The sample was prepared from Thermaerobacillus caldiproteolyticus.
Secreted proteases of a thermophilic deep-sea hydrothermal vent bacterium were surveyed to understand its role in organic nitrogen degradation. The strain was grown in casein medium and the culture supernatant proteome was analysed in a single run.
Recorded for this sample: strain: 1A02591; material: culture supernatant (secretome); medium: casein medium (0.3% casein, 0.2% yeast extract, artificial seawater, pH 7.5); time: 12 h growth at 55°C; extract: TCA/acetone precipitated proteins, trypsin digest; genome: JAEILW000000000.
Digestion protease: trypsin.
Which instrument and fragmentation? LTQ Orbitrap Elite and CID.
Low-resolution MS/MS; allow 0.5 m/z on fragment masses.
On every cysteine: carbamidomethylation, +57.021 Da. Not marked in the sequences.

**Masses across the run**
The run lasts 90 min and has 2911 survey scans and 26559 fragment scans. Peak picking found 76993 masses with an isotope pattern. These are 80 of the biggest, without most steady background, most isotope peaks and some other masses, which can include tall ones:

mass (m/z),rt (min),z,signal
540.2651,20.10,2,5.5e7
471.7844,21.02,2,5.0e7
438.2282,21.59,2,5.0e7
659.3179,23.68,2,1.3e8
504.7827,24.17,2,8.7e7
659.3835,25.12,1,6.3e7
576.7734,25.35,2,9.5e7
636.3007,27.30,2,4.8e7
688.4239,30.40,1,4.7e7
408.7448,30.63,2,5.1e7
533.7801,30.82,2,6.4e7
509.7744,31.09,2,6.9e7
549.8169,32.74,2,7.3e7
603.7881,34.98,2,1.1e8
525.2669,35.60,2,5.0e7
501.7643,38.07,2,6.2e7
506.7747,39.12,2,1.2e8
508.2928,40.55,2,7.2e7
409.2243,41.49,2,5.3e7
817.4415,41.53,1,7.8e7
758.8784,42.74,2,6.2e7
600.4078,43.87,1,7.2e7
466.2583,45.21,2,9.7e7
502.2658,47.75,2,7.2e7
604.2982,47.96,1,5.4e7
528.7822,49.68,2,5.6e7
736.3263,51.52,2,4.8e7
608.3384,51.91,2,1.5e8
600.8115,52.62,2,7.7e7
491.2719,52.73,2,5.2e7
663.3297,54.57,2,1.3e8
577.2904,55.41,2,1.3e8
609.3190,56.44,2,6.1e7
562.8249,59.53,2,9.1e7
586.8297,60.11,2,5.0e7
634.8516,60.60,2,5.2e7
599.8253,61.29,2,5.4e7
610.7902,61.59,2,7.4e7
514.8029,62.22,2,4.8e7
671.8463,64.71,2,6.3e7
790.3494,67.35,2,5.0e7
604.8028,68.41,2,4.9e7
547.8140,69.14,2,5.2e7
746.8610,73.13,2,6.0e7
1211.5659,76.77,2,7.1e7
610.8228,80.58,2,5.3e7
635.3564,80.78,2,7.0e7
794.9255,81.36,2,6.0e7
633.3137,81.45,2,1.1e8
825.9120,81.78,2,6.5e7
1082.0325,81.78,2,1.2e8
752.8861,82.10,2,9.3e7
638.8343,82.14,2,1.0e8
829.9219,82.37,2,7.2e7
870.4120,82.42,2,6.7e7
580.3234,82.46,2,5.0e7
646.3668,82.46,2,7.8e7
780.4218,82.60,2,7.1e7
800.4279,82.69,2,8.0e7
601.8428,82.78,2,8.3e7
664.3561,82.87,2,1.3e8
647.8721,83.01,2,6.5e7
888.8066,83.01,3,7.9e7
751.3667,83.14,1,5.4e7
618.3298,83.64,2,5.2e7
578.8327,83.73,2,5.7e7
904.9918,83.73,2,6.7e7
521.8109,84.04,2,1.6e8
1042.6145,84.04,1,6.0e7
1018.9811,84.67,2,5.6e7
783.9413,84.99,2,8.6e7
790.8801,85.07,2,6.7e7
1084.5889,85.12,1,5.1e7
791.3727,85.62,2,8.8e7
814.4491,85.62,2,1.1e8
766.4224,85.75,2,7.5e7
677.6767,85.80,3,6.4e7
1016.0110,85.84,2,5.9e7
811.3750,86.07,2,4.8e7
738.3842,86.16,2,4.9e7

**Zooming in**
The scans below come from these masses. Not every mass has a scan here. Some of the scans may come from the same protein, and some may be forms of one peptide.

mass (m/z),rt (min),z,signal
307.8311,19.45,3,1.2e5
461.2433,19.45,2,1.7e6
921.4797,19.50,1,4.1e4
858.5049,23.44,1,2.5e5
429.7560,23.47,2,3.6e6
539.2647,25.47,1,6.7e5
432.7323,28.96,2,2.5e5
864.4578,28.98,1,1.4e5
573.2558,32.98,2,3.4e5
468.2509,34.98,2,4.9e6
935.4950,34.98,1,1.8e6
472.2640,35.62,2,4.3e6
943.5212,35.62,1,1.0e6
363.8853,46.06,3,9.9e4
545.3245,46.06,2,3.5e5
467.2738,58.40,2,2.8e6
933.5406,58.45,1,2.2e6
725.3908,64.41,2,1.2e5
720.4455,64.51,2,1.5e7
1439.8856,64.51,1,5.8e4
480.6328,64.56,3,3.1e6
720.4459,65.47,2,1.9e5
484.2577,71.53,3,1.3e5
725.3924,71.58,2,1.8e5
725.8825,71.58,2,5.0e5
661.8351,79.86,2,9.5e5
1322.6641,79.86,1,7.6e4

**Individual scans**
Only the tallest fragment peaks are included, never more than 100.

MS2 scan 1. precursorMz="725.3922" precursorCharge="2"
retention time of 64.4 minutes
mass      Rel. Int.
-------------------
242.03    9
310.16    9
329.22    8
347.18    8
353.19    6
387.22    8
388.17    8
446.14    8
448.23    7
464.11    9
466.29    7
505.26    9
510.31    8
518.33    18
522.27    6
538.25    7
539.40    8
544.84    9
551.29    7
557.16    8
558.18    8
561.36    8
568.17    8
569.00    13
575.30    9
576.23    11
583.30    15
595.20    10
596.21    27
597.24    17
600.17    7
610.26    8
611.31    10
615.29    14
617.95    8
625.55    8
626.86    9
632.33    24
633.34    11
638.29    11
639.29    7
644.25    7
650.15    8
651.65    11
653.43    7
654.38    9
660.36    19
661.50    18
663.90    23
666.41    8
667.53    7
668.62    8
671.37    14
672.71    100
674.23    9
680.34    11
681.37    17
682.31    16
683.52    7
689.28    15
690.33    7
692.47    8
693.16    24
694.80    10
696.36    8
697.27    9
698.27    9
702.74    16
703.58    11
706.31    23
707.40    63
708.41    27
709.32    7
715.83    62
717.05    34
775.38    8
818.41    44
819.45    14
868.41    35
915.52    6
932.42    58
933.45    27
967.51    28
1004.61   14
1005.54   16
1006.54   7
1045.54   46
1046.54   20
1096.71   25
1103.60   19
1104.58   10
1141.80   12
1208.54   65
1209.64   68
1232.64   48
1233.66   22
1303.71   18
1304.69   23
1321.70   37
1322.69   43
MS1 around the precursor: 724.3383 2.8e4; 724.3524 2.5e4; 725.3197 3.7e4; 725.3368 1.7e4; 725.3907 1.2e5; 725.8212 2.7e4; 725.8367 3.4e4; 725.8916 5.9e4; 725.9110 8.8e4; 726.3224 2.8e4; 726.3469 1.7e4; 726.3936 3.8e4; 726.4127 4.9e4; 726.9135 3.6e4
Peptide: KLYINGEWVEAK, probability 0.99
Protein: Acyl-CoA reductase-like NAD-dependent aldehyde dehydrogenase (HNR31_002933, A0A7V9Z8R0, Thermaerobacillus caldiproteolyticus)
Peak labels:
347.18  y3
446.14  y4
818.41  y7
932.42  y8
1045.54  y9
1208.54  y10
1321.70  y11
242.03  b2
518.33  b4
1004.61  b8
1103.60  b9
1232.64  b10
1303.71  b11
329.22  y3-H2O
915.52  y8-NH3
1304.69  y11-NH3
387.22  b3-H2O
388.17  b3-NH3
671.37  b6-H2O
615.29  y5-NH3 or b5-NH3
632.33  y5 or b5
819.45  y7 M+1
933.45  y8 M+1
1046.54  y9 M+1
1104.58  b9 M+1
1233.66  b10 M+1

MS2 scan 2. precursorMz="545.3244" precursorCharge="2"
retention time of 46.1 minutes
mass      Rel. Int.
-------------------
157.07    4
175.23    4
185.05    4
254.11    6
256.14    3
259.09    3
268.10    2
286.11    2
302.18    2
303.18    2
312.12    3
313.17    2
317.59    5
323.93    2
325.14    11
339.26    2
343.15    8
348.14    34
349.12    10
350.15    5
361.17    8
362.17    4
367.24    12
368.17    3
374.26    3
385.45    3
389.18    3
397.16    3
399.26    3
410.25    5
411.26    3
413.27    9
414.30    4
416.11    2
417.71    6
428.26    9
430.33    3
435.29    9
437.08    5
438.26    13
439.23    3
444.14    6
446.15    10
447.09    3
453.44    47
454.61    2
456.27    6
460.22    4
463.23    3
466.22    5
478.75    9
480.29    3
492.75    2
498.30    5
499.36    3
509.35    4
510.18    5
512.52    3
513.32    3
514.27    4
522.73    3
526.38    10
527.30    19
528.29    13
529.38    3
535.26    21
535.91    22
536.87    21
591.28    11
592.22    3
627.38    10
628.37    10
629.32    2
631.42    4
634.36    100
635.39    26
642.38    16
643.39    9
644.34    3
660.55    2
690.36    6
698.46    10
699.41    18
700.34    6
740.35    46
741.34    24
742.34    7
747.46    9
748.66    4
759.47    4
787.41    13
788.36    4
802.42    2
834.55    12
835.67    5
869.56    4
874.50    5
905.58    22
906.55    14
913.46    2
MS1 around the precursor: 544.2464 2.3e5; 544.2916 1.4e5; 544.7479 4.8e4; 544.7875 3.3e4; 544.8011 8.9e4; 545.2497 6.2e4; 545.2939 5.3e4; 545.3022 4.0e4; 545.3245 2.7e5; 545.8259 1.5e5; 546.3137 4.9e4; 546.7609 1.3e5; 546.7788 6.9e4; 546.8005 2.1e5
Peptide: AIASLPAYKR, probability 0.99
Protein: Acyl-CoA reductase-like NAD-dependent aldehyde dehydrogenase (HNR31_002933, A0A7V9Z8R0, Thermaerobacillus caldiproteolyticus)
Peak labels:
175.23  y1
303.18  y2
466.22  y3
634.36  y5
747.46  y6
834.55  y7
905.58  y8
453.44  y8++
185.05  b2
256.14  b3
343.15  b4
456.27  b5
787.41  b8
325.14  b4-H2O
438.26  b5-H2O
535.26  b6-H2O
439.23  b5-H2O M+1
635.39  y5 M+1
748.66  y6 M+1
788.36  b8 M+1
835.67  y7 M+1
906.55  y8 M+1

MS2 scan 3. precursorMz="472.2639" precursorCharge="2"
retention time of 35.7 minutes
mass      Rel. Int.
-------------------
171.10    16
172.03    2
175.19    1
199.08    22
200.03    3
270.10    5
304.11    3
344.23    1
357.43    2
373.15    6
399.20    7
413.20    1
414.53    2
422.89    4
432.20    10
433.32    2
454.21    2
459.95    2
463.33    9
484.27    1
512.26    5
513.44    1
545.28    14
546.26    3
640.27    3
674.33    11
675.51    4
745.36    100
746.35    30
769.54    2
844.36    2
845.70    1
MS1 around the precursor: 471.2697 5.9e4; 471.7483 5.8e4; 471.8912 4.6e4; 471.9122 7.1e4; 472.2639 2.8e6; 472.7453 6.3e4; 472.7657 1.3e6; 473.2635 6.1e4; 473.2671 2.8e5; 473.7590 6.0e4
Peptide: VVAELQER, probability 0.99
Protein: Acyl-CoA reductase-like NAD-dependent aldehyde dehydrogenase (HNR31_002933, A0A7V9Z8R0, Thermaerobacillus caldiproteolyticus)
Peak labels:
304.11  y2
432.20  y3
545.28  y4
674.33  y5
745.36  y6
373.15  y6++
844.36  y7
422.89  y7++
199.08  b2
270.10  b3
399.20  b4
512.26  b5
640.27  b6
171.10  a2
463.33  precursor-H2O++
433.32  y3 M+1
513.44  b5 M+1
546.26  y4 M+1
675.51  y5 M+1
746.35  y6 M+1

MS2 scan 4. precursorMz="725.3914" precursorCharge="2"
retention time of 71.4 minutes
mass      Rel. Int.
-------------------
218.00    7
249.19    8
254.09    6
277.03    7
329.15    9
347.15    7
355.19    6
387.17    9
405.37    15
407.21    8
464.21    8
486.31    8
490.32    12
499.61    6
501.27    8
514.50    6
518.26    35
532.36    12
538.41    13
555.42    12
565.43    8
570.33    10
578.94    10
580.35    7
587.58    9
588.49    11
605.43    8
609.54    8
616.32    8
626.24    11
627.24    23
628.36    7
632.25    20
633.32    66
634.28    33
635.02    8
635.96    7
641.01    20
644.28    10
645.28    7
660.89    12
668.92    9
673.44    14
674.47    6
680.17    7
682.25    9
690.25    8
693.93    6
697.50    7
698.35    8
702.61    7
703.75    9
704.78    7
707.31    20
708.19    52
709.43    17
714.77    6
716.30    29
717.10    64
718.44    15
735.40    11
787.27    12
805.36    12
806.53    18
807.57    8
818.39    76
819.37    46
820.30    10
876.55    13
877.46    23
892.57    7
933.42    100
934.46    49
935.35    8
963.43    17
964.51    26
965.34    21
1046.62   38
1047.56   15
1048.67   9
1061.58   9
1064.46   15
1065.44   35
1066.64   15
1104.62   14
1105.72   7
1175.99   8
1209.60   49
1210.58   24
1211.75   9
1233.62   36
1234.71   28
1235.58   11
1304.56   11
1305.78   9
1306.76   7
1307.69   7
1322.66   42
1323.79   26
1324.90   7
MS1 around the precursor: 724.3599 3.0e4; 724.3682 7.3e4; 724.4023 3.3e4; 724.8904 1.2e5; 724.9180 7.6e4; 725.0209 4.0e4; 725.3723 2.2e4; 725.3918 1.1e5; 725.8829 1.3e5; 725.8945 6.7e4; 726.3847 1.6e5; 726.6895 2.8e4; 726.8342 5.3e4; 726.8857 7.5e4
Same precursor as scan 1, but 7 min later. The peaks in common include scan 1's b4, y3 and y7.
Peptide: KLYINGEWVEAK, probability 0.65; or something else, probability 0.35
Protein: Acyl-CoA reductase-like NAD-dependent aldehyde dehydrogenase (HNR31_002933, A0A7V9Z8R0, Thermaerobacillus caldiproteolyticus), if the peptide is right
Peak labels:
218.00  y2
347.15  y3
818.39  y7
518.26  b4
329.15  y3-H2O
1304.56  y11-NH3
387.17  b3-H2O
501.27  b4-NH3
490.32  a4
632.25  y5 or b5
716.30  precursor-H2O++
819.37  y7 M+1

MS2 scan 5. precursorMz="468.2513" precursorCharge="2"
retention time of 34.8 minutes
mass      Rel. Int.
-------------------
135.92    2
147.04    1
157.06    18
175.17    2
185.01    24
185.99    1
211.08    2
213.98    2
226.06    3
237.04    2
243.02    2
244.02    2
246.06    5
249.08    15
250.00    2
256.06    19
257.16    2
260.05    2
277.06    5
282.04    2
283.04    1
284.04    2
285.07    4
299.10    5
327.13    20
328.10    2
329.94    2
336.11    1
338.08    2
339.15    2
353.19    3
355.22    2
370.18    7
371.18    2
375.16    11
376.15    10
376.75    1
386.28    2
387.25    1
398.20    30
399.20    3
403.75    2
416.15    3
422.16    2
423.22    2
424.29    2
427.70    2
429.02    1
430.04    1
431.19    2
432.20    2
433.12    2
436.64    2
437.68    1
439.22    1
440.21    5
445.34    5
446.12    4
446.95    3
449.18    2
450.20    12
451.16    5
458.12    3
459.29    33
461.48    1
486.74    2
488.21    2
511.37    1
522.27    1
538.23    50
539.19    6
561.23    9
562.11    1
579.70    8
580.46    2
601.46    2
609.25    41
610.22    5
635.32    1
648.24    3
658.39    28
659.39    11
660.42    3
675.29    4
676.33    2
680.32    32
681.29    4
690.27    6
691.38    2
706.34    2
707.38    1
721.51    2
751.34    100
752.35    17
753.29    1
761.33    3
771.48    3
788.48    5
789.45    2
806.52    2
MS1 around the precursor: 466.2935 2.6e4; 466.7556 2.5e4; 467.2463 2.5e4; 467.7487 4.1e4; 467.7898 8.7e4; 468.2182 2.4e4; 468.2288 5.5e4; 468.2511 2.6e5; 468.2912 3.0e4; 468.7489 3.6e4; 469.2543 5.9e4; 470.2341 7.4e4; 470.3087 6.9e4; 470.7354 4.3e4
Peptide: AIAAAYEAR, probability 0.99
Protein: Acyl-CoA reductase-like NAD-dependent aldehyde dehydrogenase (HNR31_002933, A0A7V9Z8R0, Thermaerobacillus caldiproteolyticus)
Peak labels:
246.06  y2
375.16  y3
538.23  y4
609.25  y5
680.32  y6
751.34  y7
185.01  b2
256.06  b3
327.13  b4
398.20  b5
561.23  b6
690.27  b7
761.33  b8
370.18  a5
157.06  a2 or y1-H2O
459.29  precursor-H2O++
399.20  b5 M+1
539.19  y4 M+1
562.11  b6 M+1
610.22  y5 M+1
681.29  y6 M+1
691.38  b7 M+1
752.35  y7 M+1

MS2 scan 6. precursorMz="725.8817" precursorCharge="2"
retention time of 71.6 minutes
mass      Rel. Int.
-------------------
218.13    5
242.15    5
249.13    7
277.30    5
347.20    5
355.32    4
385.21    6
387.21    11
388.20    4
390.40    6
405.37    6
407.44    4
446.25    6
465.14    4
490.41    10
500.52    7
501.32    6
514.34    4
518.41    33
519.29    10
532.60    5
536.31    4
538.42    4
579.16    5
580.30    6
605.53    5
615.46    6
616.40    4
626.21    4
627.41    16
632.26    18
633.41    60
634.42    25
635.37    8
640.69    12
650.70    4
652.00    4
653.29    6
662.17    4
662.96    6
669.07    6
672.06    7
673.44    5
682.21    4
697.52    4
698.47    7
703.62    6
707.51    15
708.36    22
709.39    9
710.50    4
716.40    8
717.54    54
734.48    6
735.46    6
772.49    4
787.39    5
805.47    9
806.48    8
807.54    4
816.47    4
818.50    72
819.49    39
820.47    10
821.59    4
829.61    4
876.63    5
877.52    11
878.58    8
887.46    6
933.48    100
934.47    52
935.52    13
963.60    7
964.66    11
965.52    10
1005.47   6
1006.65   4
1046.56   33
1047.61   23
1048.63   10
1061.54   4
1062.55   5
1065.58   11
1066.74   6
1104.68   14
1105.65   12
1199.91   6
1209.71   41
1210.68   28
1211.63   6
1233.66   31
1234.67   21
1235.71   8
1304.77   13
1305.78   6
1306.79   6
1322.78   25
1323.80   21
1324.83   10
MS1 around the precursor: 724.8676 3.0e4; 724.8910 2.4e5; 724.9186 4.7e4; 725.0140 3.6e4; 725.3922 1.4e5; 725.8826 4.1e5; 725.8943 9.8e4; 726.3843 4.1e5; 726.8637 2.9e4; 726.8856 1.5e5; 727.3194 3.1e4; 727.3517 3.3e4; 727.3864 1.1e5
Relative to scan 1, this peptide measures about 0.98 Da heavier. The peaks in common include scan 1's b4, y3, y4 and y7.
Peptide: KLYIN[+0.9840]GEWVEAK, probability 0.99
Protein: Acyl-CoA reductase-like NAD-dependent aldehyde dehydrogenase (HNR31_002933, A0A7V9Z8R0, Thermaerobacillus caldiproteolyticus)
Peak labels:
218.13  y2
347.20  y3
446.25  y4
632.26  y5
818.50  y7
933.48  y8
1046.56  y9
1209.71  y10
1322.78  y11
405.37  b3
518.41  b4
633.41  b5
1005.47  b8
1104.68  b9
1233.66  b10
1304.77  b11
387.21  b3-H2O
500.52  b4-H2O
673.44  b6-NH3
490.41  a4
519.29  b4 M+1
634.42  b5 M+1
934.47  y8 M+1
1006.65  b8 M+1
1047.61  y9 M+1
1105.65  b9 M+1
1210.68  y10 M+1
1234.67  b10 M+1
1323.80  y11 M+1

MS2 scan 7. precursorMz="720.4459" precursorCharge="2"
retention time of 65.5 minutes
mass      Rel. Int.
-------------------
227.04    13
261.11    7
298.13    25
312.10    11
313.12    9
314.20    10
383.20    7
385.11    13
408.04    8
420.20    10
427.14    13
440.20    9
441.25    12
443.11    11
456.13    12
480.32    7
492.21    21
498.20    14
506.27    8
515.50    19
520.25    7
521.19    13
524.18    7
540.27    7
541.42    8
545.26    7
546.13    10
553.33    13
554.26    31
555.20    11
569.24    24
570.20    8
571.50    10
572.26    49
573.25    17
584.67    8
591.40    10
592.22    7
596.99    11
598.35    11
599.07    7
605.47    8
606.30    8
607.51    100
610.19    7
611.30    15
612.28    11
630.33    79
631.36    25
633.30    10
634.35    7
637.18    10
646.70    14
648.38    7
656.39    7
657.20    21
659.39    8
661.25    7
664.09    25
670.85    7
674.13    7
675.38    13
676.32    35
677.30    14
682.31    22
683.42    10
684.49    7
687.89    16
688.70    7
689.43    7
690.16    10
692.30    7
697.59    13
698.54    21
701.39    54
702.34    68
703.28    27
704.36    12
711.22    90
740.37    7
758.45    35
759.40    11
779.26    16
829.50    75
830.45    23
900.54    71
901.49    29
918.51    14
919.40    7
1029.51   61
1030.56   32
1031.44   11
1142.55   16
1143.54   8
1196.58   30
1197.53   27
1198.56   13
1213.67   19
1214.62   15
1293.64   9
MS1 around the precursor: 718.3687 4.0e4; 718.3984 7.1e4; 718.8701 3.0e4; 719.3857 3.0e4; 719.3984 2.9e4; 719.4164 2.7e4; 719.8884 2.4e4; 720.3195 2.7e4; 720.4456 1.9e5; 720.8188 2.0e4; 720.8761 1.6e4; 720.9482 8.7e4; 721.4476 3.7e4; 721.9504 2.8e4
Peptide: IIALEAAKPITTAK, probability 0.99
Protein: Acyl-CoA reductase-like NAD-dependent aldehyde dehydrogenase (HNR31_002933, A0A7V9Z8R0, Thermaerobacillus caldiproteolyticus)
Peak labels:
420.20  y4
630.33  y6
758.45  y7
829.50  y8
900.54  y9
1029.51  y10
515.50  y10++
1142.55  y11
572.26  y11++
1213.67  y12
607.51  y12++
664.09  y13++
227.04  b2
298.13  b3
540.27  b5
611.30  b6
682.31  b7
1293.64  b13
740.37  y7-H2O
506.27  y10-H2O++
383.20  a4
711.22  precursor-H2O++
631.36  y6 M+1
683.42  b7 M+1
759.40  y7 M+1
830.45  y8 M+1
901.49  y9 M+1
1030.56  y10 M+1
1143.54  y11 M+1
1214.62  y12 M+1

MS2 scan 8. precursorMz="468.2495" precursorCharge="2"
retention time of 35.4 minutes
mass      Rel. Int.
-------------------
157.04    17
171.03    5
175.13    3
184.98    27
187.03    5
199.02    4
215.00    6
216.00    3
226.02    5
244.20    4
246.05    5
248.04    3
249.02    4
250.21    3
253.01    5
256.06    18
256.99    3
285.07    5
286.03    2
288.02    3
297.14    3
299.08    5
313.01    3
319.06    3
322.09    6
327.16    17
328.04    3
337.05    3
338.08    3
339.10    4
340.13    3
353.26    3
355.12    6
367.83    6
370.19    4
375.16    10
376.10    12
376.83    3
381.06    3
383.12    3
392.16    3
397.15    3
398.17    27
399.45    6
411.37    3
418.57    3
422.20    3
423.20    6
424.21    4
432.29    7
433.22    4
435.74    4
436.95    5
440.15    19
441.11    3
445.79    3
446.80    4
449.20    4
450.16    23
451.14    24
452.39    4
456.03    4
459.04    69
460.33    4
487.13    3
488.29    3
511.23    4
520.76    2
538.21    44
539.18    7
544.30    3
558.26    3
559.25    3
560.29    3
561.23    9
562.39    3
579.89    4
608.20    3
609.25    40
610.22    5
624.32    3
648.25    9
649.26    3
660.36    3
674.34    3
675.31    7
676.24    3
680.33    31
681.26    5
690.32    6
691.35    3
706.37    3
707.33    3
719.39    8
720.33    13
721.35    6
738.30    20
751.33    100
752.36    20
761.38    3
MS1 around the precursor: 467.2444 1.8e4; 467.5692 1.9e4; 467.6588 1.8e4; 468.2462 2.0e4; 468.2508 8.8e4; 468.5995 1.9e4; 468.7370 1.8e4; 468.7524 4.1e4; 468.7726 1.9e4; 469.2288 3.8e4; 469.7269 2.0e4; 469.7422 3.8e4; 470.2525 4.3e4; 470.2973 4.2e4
Same precursor as scan 5. The peaks in common include that scan's b7, b8, y2, y3, y4, y5, y6 and y7.
Peptide: AIAAAYEAR, probability 0.99
Protein: Acyl-CoA reductase-like NAD-dependent aldehyde dehydrogenase (HNR31_002933, A0A7V9Z8R0, Thermaerobacillus caldiproteolyticus)
Peak labels:
175.13  y1
246.05  y2
375.16  y3
538.21  y4
609.25  y5
680.33  y6
751.33  y7
376.10  y7++
184.98  b2
256.06  b3
327.16  b4
398.17  b5
561.23  b6
690.32  b7
761.38  b8
157.04  a2 or y1-H2O
459.04  precursor-H2O++
539.18  y4 M+1
562.39  b6 M+1
610.22  y5 M+1
681.26  y6 M+1
691.35  b7 M+1
752.36  y7 M+1

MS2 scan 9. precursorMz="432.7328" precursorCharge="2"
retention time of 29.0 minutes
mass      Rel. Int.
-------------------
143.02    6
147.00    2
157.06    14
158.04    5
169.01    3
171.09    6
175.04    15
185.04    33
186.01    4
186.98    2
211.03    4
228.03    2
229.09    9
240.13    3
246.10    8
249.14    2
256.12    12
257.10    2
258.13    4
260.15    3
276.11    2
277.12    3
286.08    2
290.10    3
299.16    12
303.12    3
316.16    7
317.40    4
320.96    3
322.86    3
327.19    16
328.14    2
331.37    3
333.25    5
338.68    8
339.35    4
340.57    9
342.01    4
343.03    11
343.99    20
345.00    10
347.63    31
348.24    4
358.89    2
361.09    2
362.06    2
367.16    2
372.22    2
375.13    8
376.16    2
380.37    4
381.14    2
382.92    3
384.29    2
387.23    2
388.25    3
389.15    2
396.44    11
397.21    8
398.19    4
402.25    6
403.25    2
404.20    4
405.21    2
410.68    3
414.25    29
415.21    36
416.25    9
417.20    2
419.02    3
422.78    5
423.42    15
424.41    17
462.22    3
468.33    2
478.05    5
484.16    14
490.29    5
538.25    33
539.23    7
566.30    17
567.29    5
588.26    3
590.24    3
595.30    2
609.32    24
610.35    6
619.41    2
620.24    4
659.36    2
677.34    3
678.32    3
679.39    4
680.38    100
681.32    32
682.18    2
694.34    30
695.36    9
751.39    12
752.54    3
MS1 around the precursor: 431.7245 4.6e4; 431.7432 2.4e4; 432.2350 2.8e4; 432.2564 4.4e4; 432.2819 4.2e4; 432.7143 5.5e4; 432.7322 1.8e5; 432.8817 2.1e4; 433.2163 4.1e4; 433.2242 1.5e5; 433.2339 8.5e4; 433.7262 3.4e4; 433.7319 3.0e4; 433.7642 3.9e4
Against scan 8, the neutral mass is about 71.03 Da lighter. Shared peaks include scan 8's y1, y2, y3, y4, y5, y6 and y7. Shifted by that mass, divided by the ion's charge: scan 8's b3 to 185.04 (b2 here), b4 to 256.12 (b3 here), b5 to 327.19 (b4 here), b6 to 490.29 (b5 here), y7++ to 340.57 (y6++ here).
Peptide: IAAAYEAR, probability 0.99
Protein: Acyl-CoA reductase-like NAD-dependent aldehyde dehydrogenase (HNR31_002933, A0A7V9Z8R0, Thermaerobacillus caldiproteolyticus)
Peak labels:
175.04  y1
246.10  y2
375.13  y3
538.25  y4
609.32  y5
680.38  y6
340.57  y6++
751.39  y7
185.04  b2
256.12  b3
327.19  b4
490.29  b5
229.09  y2-NH3
299.16  a4
157.06  y1-H2O or a2
539.23  y4 M+1
610.35  y5 M+1
681.32  y6 M+1
752.54  y7 M+1

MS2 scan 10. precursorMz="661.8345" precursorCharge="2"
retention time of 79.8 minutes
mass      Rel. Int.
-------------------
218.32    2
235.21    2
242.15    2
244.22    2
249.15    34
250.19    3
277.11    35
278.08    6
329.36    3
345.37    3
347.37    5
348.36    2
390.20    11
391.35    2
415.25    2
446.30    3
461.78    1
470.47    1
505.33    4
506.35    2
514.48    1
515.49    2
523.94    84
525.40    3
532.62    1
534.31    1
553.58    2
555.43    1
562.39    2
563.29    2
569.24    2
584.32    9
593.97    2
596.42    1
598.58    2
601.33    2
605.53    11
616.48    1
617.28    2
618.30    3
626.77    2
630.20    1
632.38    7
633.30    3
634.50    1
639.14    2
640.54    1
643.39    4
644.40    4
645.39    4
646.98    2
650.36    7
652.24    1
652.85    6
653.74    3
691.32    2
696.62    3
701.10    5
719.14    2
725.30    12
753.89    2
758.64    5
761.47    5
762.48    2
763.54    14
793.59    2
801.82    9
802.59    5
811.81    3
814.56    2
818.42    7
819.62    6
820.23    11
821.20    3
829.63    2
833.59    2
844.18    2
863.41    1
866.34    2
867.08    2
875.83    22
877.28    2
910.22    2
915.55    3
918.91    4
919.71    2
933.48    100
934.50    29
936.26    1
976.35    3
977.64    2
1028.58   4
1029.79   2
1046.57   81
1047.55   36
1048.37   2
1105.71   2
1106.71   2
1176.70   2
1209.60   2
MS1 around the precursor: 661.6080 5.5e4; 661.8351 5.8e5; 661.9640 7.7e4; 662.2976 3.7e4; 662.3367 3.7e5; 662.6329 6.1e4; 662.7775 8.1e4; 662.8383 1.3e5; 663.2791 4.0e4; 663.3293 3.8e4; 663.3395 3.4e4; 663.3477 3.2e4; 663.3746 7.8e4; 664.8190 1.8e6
Against scan 6, the neutral mass is about 128.09 Da lighter. Shared peaks include that scan's y3, y4, y5, y7, y8 and y9. Moved by the same mass: that scan's b3 to 277.11 (b2 here), b4 to 390.20 (b3 here), b5 to 505.33 (b4 here), b10 to 1105.71 (b9 here).
Peptide: LYIN[+0.9840]GEWVEAK, probability 0.99
Protein: Acyl-CoA reductase-like NAD-dependent aldehyde dehydrogenase (HNR31_002933, A0A7V9Z8R0, Thermaerobacillus caldiproteolyticus)
Peak labels:
347.37  y3
446.30  y4
632.38  y5
761.47  y6
818.42  y7
933.48  y8
1046.57  y9
523.94  y9++
605.53  y10++
277.11  b2
390.20  b3
505.33  b4
691.32  b6
1105.71  b9
915.55  y8-H2O
1028.58  y9-H2O
249.15  a2
652.85  precursor-H2O++
391.35  b3 M+1
506.35  b4 M+1
633.30  y5 M+1
762.48  y6 M+1
934.50  y8 M+1
1047.55  y9 M+1
1106.71  b9 M+1

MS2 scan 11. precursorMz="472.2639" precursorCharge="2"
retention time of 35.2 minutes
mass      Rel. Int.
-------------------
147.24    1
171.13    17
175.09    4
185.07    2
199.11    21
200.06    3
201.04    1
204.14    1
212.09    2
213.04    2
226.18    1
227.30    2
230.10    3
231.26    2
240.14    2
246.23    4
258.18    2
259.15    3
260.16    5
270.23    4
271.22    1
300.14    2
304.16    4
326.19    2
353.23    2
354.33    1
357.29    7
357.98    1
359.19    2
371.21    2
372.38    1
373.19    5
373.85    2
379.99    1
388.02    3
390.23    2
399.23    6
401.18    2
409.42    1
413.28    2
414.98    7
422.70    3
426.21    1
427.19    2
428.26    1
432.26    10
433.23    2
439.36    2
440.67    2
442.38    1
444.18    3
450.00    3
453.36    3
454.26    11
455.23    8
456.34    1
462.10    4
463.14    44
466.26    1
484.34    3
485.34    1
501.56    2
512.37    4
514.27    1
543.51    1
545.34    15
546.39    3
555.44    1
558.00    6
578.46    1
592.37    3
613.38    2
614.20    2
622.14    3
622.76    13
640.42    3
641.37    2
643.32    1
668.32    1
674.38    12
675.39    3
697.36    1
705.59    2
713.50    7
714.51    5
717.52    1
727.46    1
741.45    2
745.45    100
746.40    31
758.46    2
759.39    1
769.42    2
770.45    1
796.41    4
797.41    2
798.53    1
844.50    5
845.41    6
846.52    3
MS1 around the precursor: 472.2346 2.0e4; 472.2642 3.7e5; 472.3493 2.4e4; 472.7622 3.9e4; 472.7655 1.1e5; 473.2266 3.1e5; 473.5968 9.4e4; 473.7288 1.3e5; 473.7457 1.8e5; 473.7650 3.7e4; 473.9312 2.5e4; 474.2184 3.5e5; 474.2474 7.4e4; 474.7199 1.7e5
Same precursor as scan 3. Recurring here: scan 3's b5, b6, y2, y3, y4, y5, y6 and y7.
Peptide: VVAELQER, probability 0.99
Protein: Acyl-CoA reductase-like NAD-dependent aldehyde dehydrogenase (HNR31_002933, A0A7V9Z8R0, Thermaerobacillus caldiproteolyticus)
Peak labels:
175.09  y1
304.16  y2
432.26  y3
545.34  y4
674.38  y5
745.45  y6
844.50  y7
199.11  b2
270.23  b3
399.23  b4
512.37  b5
640.42  b6
769.42  b7
171.13  a2
484.34  a5
741.45  a7
463.14  precursor-H2O++
433.23  y3 M+1
546.39  y4 M+1
675.39  y5 M+1
746.40  y6 M+1
770.45  b7 M+1

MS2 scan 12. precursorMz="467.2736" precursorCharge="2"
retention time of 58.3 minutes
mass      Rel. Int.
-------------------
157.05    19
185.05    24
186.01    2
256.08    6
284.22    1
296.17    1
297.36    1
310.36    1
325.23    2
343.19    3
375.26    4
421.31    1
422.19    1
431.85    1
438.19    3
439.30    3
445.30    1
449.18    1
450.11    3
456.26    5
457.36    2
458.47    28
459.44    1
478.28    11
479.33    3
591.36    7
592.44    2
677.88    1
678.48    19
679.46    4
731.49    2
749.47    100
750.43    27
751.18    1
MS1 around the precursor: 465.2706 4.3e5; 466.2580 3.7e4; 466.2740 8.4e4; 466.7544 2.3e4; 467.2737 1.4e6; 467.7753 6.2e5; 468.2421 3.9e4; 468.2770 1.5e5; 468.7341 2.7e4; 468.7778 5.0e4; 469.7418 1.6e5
Compared with scan 2, the neutral mass is about 156.10 Da lighter. The peaks in common include scan 2's b2, b3, b4 and b5. Moved by the same mass, divided by the ion's charge: scan 2's y5 to 478.28 (y4 here), y6 to 591.36 (y5 here), y7 to 678.48 (y6 here), y8 to 749.47 (y7 here), y8++ to 375.26 (y7++ here).
Peptide: AIASLPAYK, probability 0.99
Protein: Acyl-CoA reductase-like NAD-dependent aldehyde dehydrogenase (HNR31_002933, A0A7V9Z8R0, Thermaerobacillus caldiproteolyticus)
Peak labels:
478.28  y4
591.36  y5
678.48  y6
749.47  y7
375.26  y7++
185.05  b2
256.08  b3
343.19  b4
456.26  b5
731.49  y7-H2O
438.19  b5-H2O
439.30  b5-NH3
157.05  a2
458.47  precursor-H2O++
457.36  b5 M+1
479.33  y4 M+1
592.44  y5 M+1
679.46  y6 M+1
750.43  y7 M+1

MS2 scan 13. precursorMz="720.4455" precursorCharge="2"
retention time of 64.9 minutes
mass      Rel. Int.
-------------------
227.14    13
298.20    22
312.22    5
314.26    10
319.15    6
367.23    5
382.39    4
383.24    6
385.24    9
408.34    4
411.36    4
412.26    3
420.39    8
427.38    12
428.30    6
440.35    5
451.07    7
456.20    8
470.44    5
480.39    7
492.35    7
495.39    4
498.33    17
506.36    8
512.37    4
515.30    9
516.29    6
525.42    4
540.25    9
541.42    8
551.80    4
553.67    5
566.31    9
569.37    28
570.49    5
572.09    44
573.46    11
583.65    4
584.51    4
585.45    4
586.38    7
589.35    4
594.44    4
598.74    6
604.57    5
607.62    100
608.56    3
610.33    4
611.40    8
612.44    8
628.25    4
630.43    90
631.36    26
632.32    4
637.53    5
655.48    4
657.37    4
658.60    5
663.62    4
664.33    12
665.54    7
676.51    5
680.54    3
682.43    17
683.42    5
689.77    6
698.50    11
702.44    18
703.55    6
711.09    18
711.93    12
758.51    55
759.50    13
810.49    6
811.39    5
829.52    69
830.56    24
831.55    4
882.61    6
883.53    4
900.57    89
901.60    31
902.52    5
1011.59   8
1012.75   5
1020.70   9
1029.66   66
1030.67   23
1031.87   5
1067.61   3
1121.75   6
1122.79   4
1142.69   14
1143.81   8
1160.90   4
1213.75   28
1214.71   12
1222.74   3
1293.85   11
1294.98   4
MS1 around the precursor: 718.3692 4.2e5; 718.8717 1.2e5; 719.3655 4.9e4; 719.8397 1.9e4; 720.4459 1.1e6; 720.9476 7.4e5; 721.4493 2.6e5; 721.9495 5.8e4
Same precursor as scan 7. The peaks in common include that scan's y7, y8, y9, y10, y11, y11++, y12 and y12++.
Peptide: IIALEAAKPITTAK, probability 0.99
Protein: Acyl-CoA reductase-like NAD-dependent aldehyde dehydrogenase (HNR31_002933, A0A7V9Z8R0, Thermaerobacillus caldiproteolyticus)
Peak labels:
319.15  y3
420.39  y4
630.43  y6
758.51  y7
829.52  y8
900.57  y9
1029.66  y10
1142.69  y11
572.09  y11++
1213.75  y12
607.62  y12++
227.14  b2
298.20  b3
411.36  b4
540.25  b5
611.40  b6
682.43  b7
810.49  b8
1020.70  b10
1121.75  b11
1222.74  b12
1293.85  b13
882.61  y9-H2O
1011.59  y10-H2O
383.24  a4
512.37  a5
515.30  y5-H2O or y10++
664.33  b7-H2O or y13++
631.36  y6 M+1
683.42  b7 M+1
759.50  y7 M+1
830.56  y8 M+1
901.60  y9 M+1
1012.75  y10-H2O M+1
1030.67  y10 M+1
1122.79  b11 M+1
1143.81  y11 M+1
1214.71  y12 M+1
1294.98  b13 M+1

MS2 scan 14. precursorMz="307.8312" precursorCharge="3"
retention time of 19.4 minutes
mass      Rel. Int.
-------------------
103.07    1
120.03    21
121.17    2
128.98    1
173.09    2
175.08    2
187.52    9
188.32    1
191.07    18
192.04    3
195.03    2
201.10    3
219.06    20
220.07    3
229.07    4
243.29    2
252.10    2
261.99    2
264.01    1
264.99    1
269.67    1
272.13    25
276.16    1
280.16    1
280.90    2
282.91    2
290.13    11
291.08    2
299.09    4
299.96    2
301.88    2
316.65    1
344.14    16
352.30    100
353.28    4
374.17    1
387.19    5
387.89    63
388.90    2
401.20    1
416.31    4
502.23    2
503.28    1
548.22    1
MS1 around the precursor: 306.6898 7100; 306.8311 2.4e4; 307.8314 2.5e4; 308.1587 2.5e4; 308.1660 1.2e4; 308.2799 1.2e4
Peptide: FAAEEAKR, probability 0.99
Protein: Acyl-CoA reductase-like NAD-dependent aldehyde dehydrogenase (HNR31_002933, A0A7V9Z8R0, Thermaerobacillus caldiproteolyticus)
Peak labels:
175.08  y1
187.52  y3++
352.30  y6++
387.89  y7++
219.06  b2
290.13  b3
272.13  b3-H2O
191.07  a2
120.03  F immonium

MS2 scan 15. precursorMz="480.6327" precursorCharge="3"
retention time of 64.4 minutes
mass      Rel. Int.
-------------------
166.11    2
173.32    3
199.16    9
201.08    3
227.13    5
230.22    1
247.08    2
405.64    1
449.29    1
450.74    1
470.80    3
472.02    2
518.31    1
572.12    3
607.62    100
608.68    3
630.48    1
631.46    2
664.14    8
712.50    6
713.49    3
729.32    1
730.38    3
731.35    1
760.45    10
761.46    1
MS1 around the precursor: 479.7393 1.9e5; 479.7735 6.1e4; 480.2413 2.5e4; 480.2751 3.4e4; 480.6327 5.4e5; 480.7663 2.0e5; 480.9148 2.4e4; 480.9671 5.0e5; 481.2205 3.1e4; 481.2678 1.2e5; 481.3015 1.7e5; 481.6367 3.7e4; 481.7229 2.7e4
Same neutral mass as scan 13, at another charge. Recurring here: that scan's b2, y11++ and y12++.
Peptide: IIALEAAKPITTAK, probability 0.90
Protein: Acyl-CoA reductase-like NAD-dependent aldehyde dehydrogenase (HNR31_002933, A0A7V9Z8R0, Thermaerobacillus caldiproteolyticus)
Peak labels:
572.12  y11++
607.62  y12++
664.14  y13++
227.13  b2
201.08  y2-NH3
199.16  a2

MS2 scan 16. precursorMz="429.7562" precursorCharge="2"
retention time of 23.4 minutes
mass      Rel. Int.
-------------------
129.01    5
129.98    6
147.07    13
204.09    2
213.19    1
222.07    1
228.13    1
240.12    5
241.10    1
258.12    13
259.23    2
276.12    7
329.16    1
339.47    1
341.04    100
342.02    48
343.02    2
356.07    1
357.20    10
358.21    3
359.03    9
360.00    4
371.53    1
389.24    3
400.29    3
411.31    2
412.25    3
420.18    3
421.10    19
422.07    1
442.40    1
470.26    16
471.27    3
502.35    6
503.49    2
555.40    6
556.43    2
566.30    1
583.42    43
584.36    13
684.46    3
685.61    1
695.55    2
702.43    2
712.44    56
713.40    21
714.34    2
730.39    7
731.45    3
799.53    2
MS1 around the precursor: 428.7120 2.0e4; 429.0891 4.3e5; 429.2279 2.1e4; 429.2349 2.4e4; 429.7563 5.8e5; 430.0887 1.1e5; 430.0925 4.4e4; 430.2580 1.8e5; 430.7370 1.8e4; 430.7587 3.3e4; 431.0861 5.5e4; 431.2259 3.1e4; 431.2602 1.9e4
Peptide: RAEILEK, probability 0.98
Protein: Acyl-CoA reductase-like NAD-dependent aldehyde dehydrogenase (HNR31_002933, A0A7V9Z8R0, Thermaerobacillus caldiproteolyticus)
Peak labels:
147.07  y1
276.12  y2
389.24  y3
502.35  y4
357.20  b3
470.26  b4
583.42  b5
712.44  b6
258.12  y2-H2O
555.40  a5
358.21  b3 M+1
471.27  b4 M+1
503.49  y4 M+1
584.36  b5 M+1
713.40  b6 M+1

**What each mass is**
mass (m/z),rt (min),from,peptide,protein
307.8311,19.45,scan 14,FAAEEAKR,Acyl-CoA reductase-like NAD-dependent aldehyde dehydrogenase (A0A7V9Z8R0)
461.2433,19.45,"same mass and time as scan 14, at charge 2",FAAEEAKR,Acyl-CoA reductase-like NAD-dependent aldehyde dehydrogenase (A0A7V9Z8R0)
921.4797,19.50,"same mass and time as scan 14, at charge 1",FAAEEAKR,Acyl-CoA reductase-like NAD-dependent aldehyde dehydrogenase (A0A7V9Z8R0)
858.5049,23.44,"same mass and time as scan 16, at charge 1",RAEILEK,Acyl-CoA reductase-like NAD-dependent aldehyde dehydrogenase (A0A7V9Z8R0)
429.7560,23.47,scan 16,RAEILEK,Acyl-CoA reductase-like NAD-dependent aldehyde dehydrogenase (A0A7V9Z8R0)
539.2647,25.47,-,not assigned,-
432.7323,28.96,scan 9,IAAAYEAR,Acyl-CoA reductase-like NAD-dependent aldehyde dehydrogenase (A0A7V9Z8R0)
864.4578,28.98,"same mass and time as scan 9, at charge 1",IAAAYEAR,Acyl-CoA reductase-like NAD-dependent aldehyde dehydrogenase (A0A7V9Z8R0)
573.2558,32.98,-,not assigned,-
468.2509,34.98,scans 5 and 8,AIAAAYEAR,Acyl-CoA reductase-like NAD-dependent aldehyde dehydrogenase (A0A7V9Z8R0)
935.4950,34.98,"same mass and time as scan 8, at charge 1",AIAAAYEAR,Acyl-CoA reductase-like NAD-dependent aldehyde dehydrogenase (A0A7V9Z8R0)
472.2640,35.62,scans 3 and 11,VVAELQER,Acyl-CoA reductase-like NAD-dependent aldehyde dehydrogenase (A0A7V9Z8R0)
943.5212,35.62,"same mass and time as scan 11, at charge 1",VVAELQER,Acyl-CoA reductase-like NAD-dependent aldehyde dehydrogenase (A0A7V9Z8R0)
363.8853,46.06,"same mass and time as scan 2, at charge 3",AIASLPAYKR,Acyl-CoA reductase-like NAD-dependent aldehyde dehydrogenase (A0A7V9Z8R0)
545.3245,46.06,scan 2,AIASLPAYKR,Acyl-CoA reductase-like NAD-dependent aldehyde dehydrogenase (A0A7V9Z8R0)
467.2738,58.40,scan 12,AIASLPAYK,Acyl-CoA reductase-like NAD-dependent aldehyde dehydrogenase (A0A7V9Z8R0)
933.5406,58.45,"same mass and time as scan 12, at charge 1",AIASLPAYK,Acyl-CoA reductase-like NAD-dependent aldehyde dehydrogenase (A0A7V9Z8R0)
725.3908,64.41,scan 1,KLYINGEWVEAK,Acyl-CoA reductase-like NAD-dependent aldehyde dehydrogenase (A0A7V9Z8R0)
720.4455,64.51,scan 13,IIALEAAKPITTAK,Acyl-CoA reductase-like NAD-dependent aldehyde dehydrogenase (A0A7V9Z8R0)
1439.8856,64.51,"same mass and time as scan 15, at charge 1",IIALEAAKPITTAK,Acyl-CoA reductase-like NAD-dependent aldehyde dehydrogenase (A0A7V9Z8R0)
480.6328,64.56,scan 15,IIALEAAKPITTAK,Acyl-CoA reductase-like NAD-dependent aldehyde dehydrogenase (A0A7V9Z8R0)
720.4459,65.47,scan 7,IIALEAAKPITTAK,Acyl-CoA reductase-like NAD-dependent aldehyde dehydrogenase (A0A7V9Z8R0)
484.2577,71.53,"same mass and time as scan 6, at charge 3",KLYIN[+0.9840]GEWVEAK,Acyl-CoA reductase-like NAD-dependent aldehyde dehydrogenase (A0A7V9Z8R0)
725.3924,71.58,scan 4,KLYINGEWVEAK (uncertain),"Acyl-CoA reductase-like NAD-dependent aldehyde dehydrogenase (A0A7V9Z8R0), if the peptide is right"
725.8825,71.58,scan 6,KLYIN[+0.9840]GEWVEAK,Acyl-CoA reductase-like NAD-dependent aldehyde dehydrogenase (A0A7V9Z8R0)
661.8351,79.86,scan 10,LYIN[+0.9840]GEWVEAK,Acyl-CoA reductase-like NAD-dependent aldehyde dehydrogenase (A0A7V9Z8R0)
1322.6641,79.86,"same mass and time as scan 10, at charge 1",LYIN[+0.9840]GEWVEAK,Acyl-CoA reductase-like NAD-dependent aldehyde dehydrogenase (A0A7V9Z8R0)

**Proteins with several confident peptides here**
- Scans 1, 2, 3, 5, 6, 7, 8, 9, 10, 11, 12, 13, 14, 15 and 16: 10 peptides of Acyl-CoA reductase-like NAD-dependent aldehyde dehydrogenase (HNR31_002933, A0A7V9Z8R0, Thermaerobacillus caldiproteolyticus). These scans cover residues 24-35, 63-71, 73-96, 103-116 and 128-135 of its 494 residues. Scan 4 may belong here too.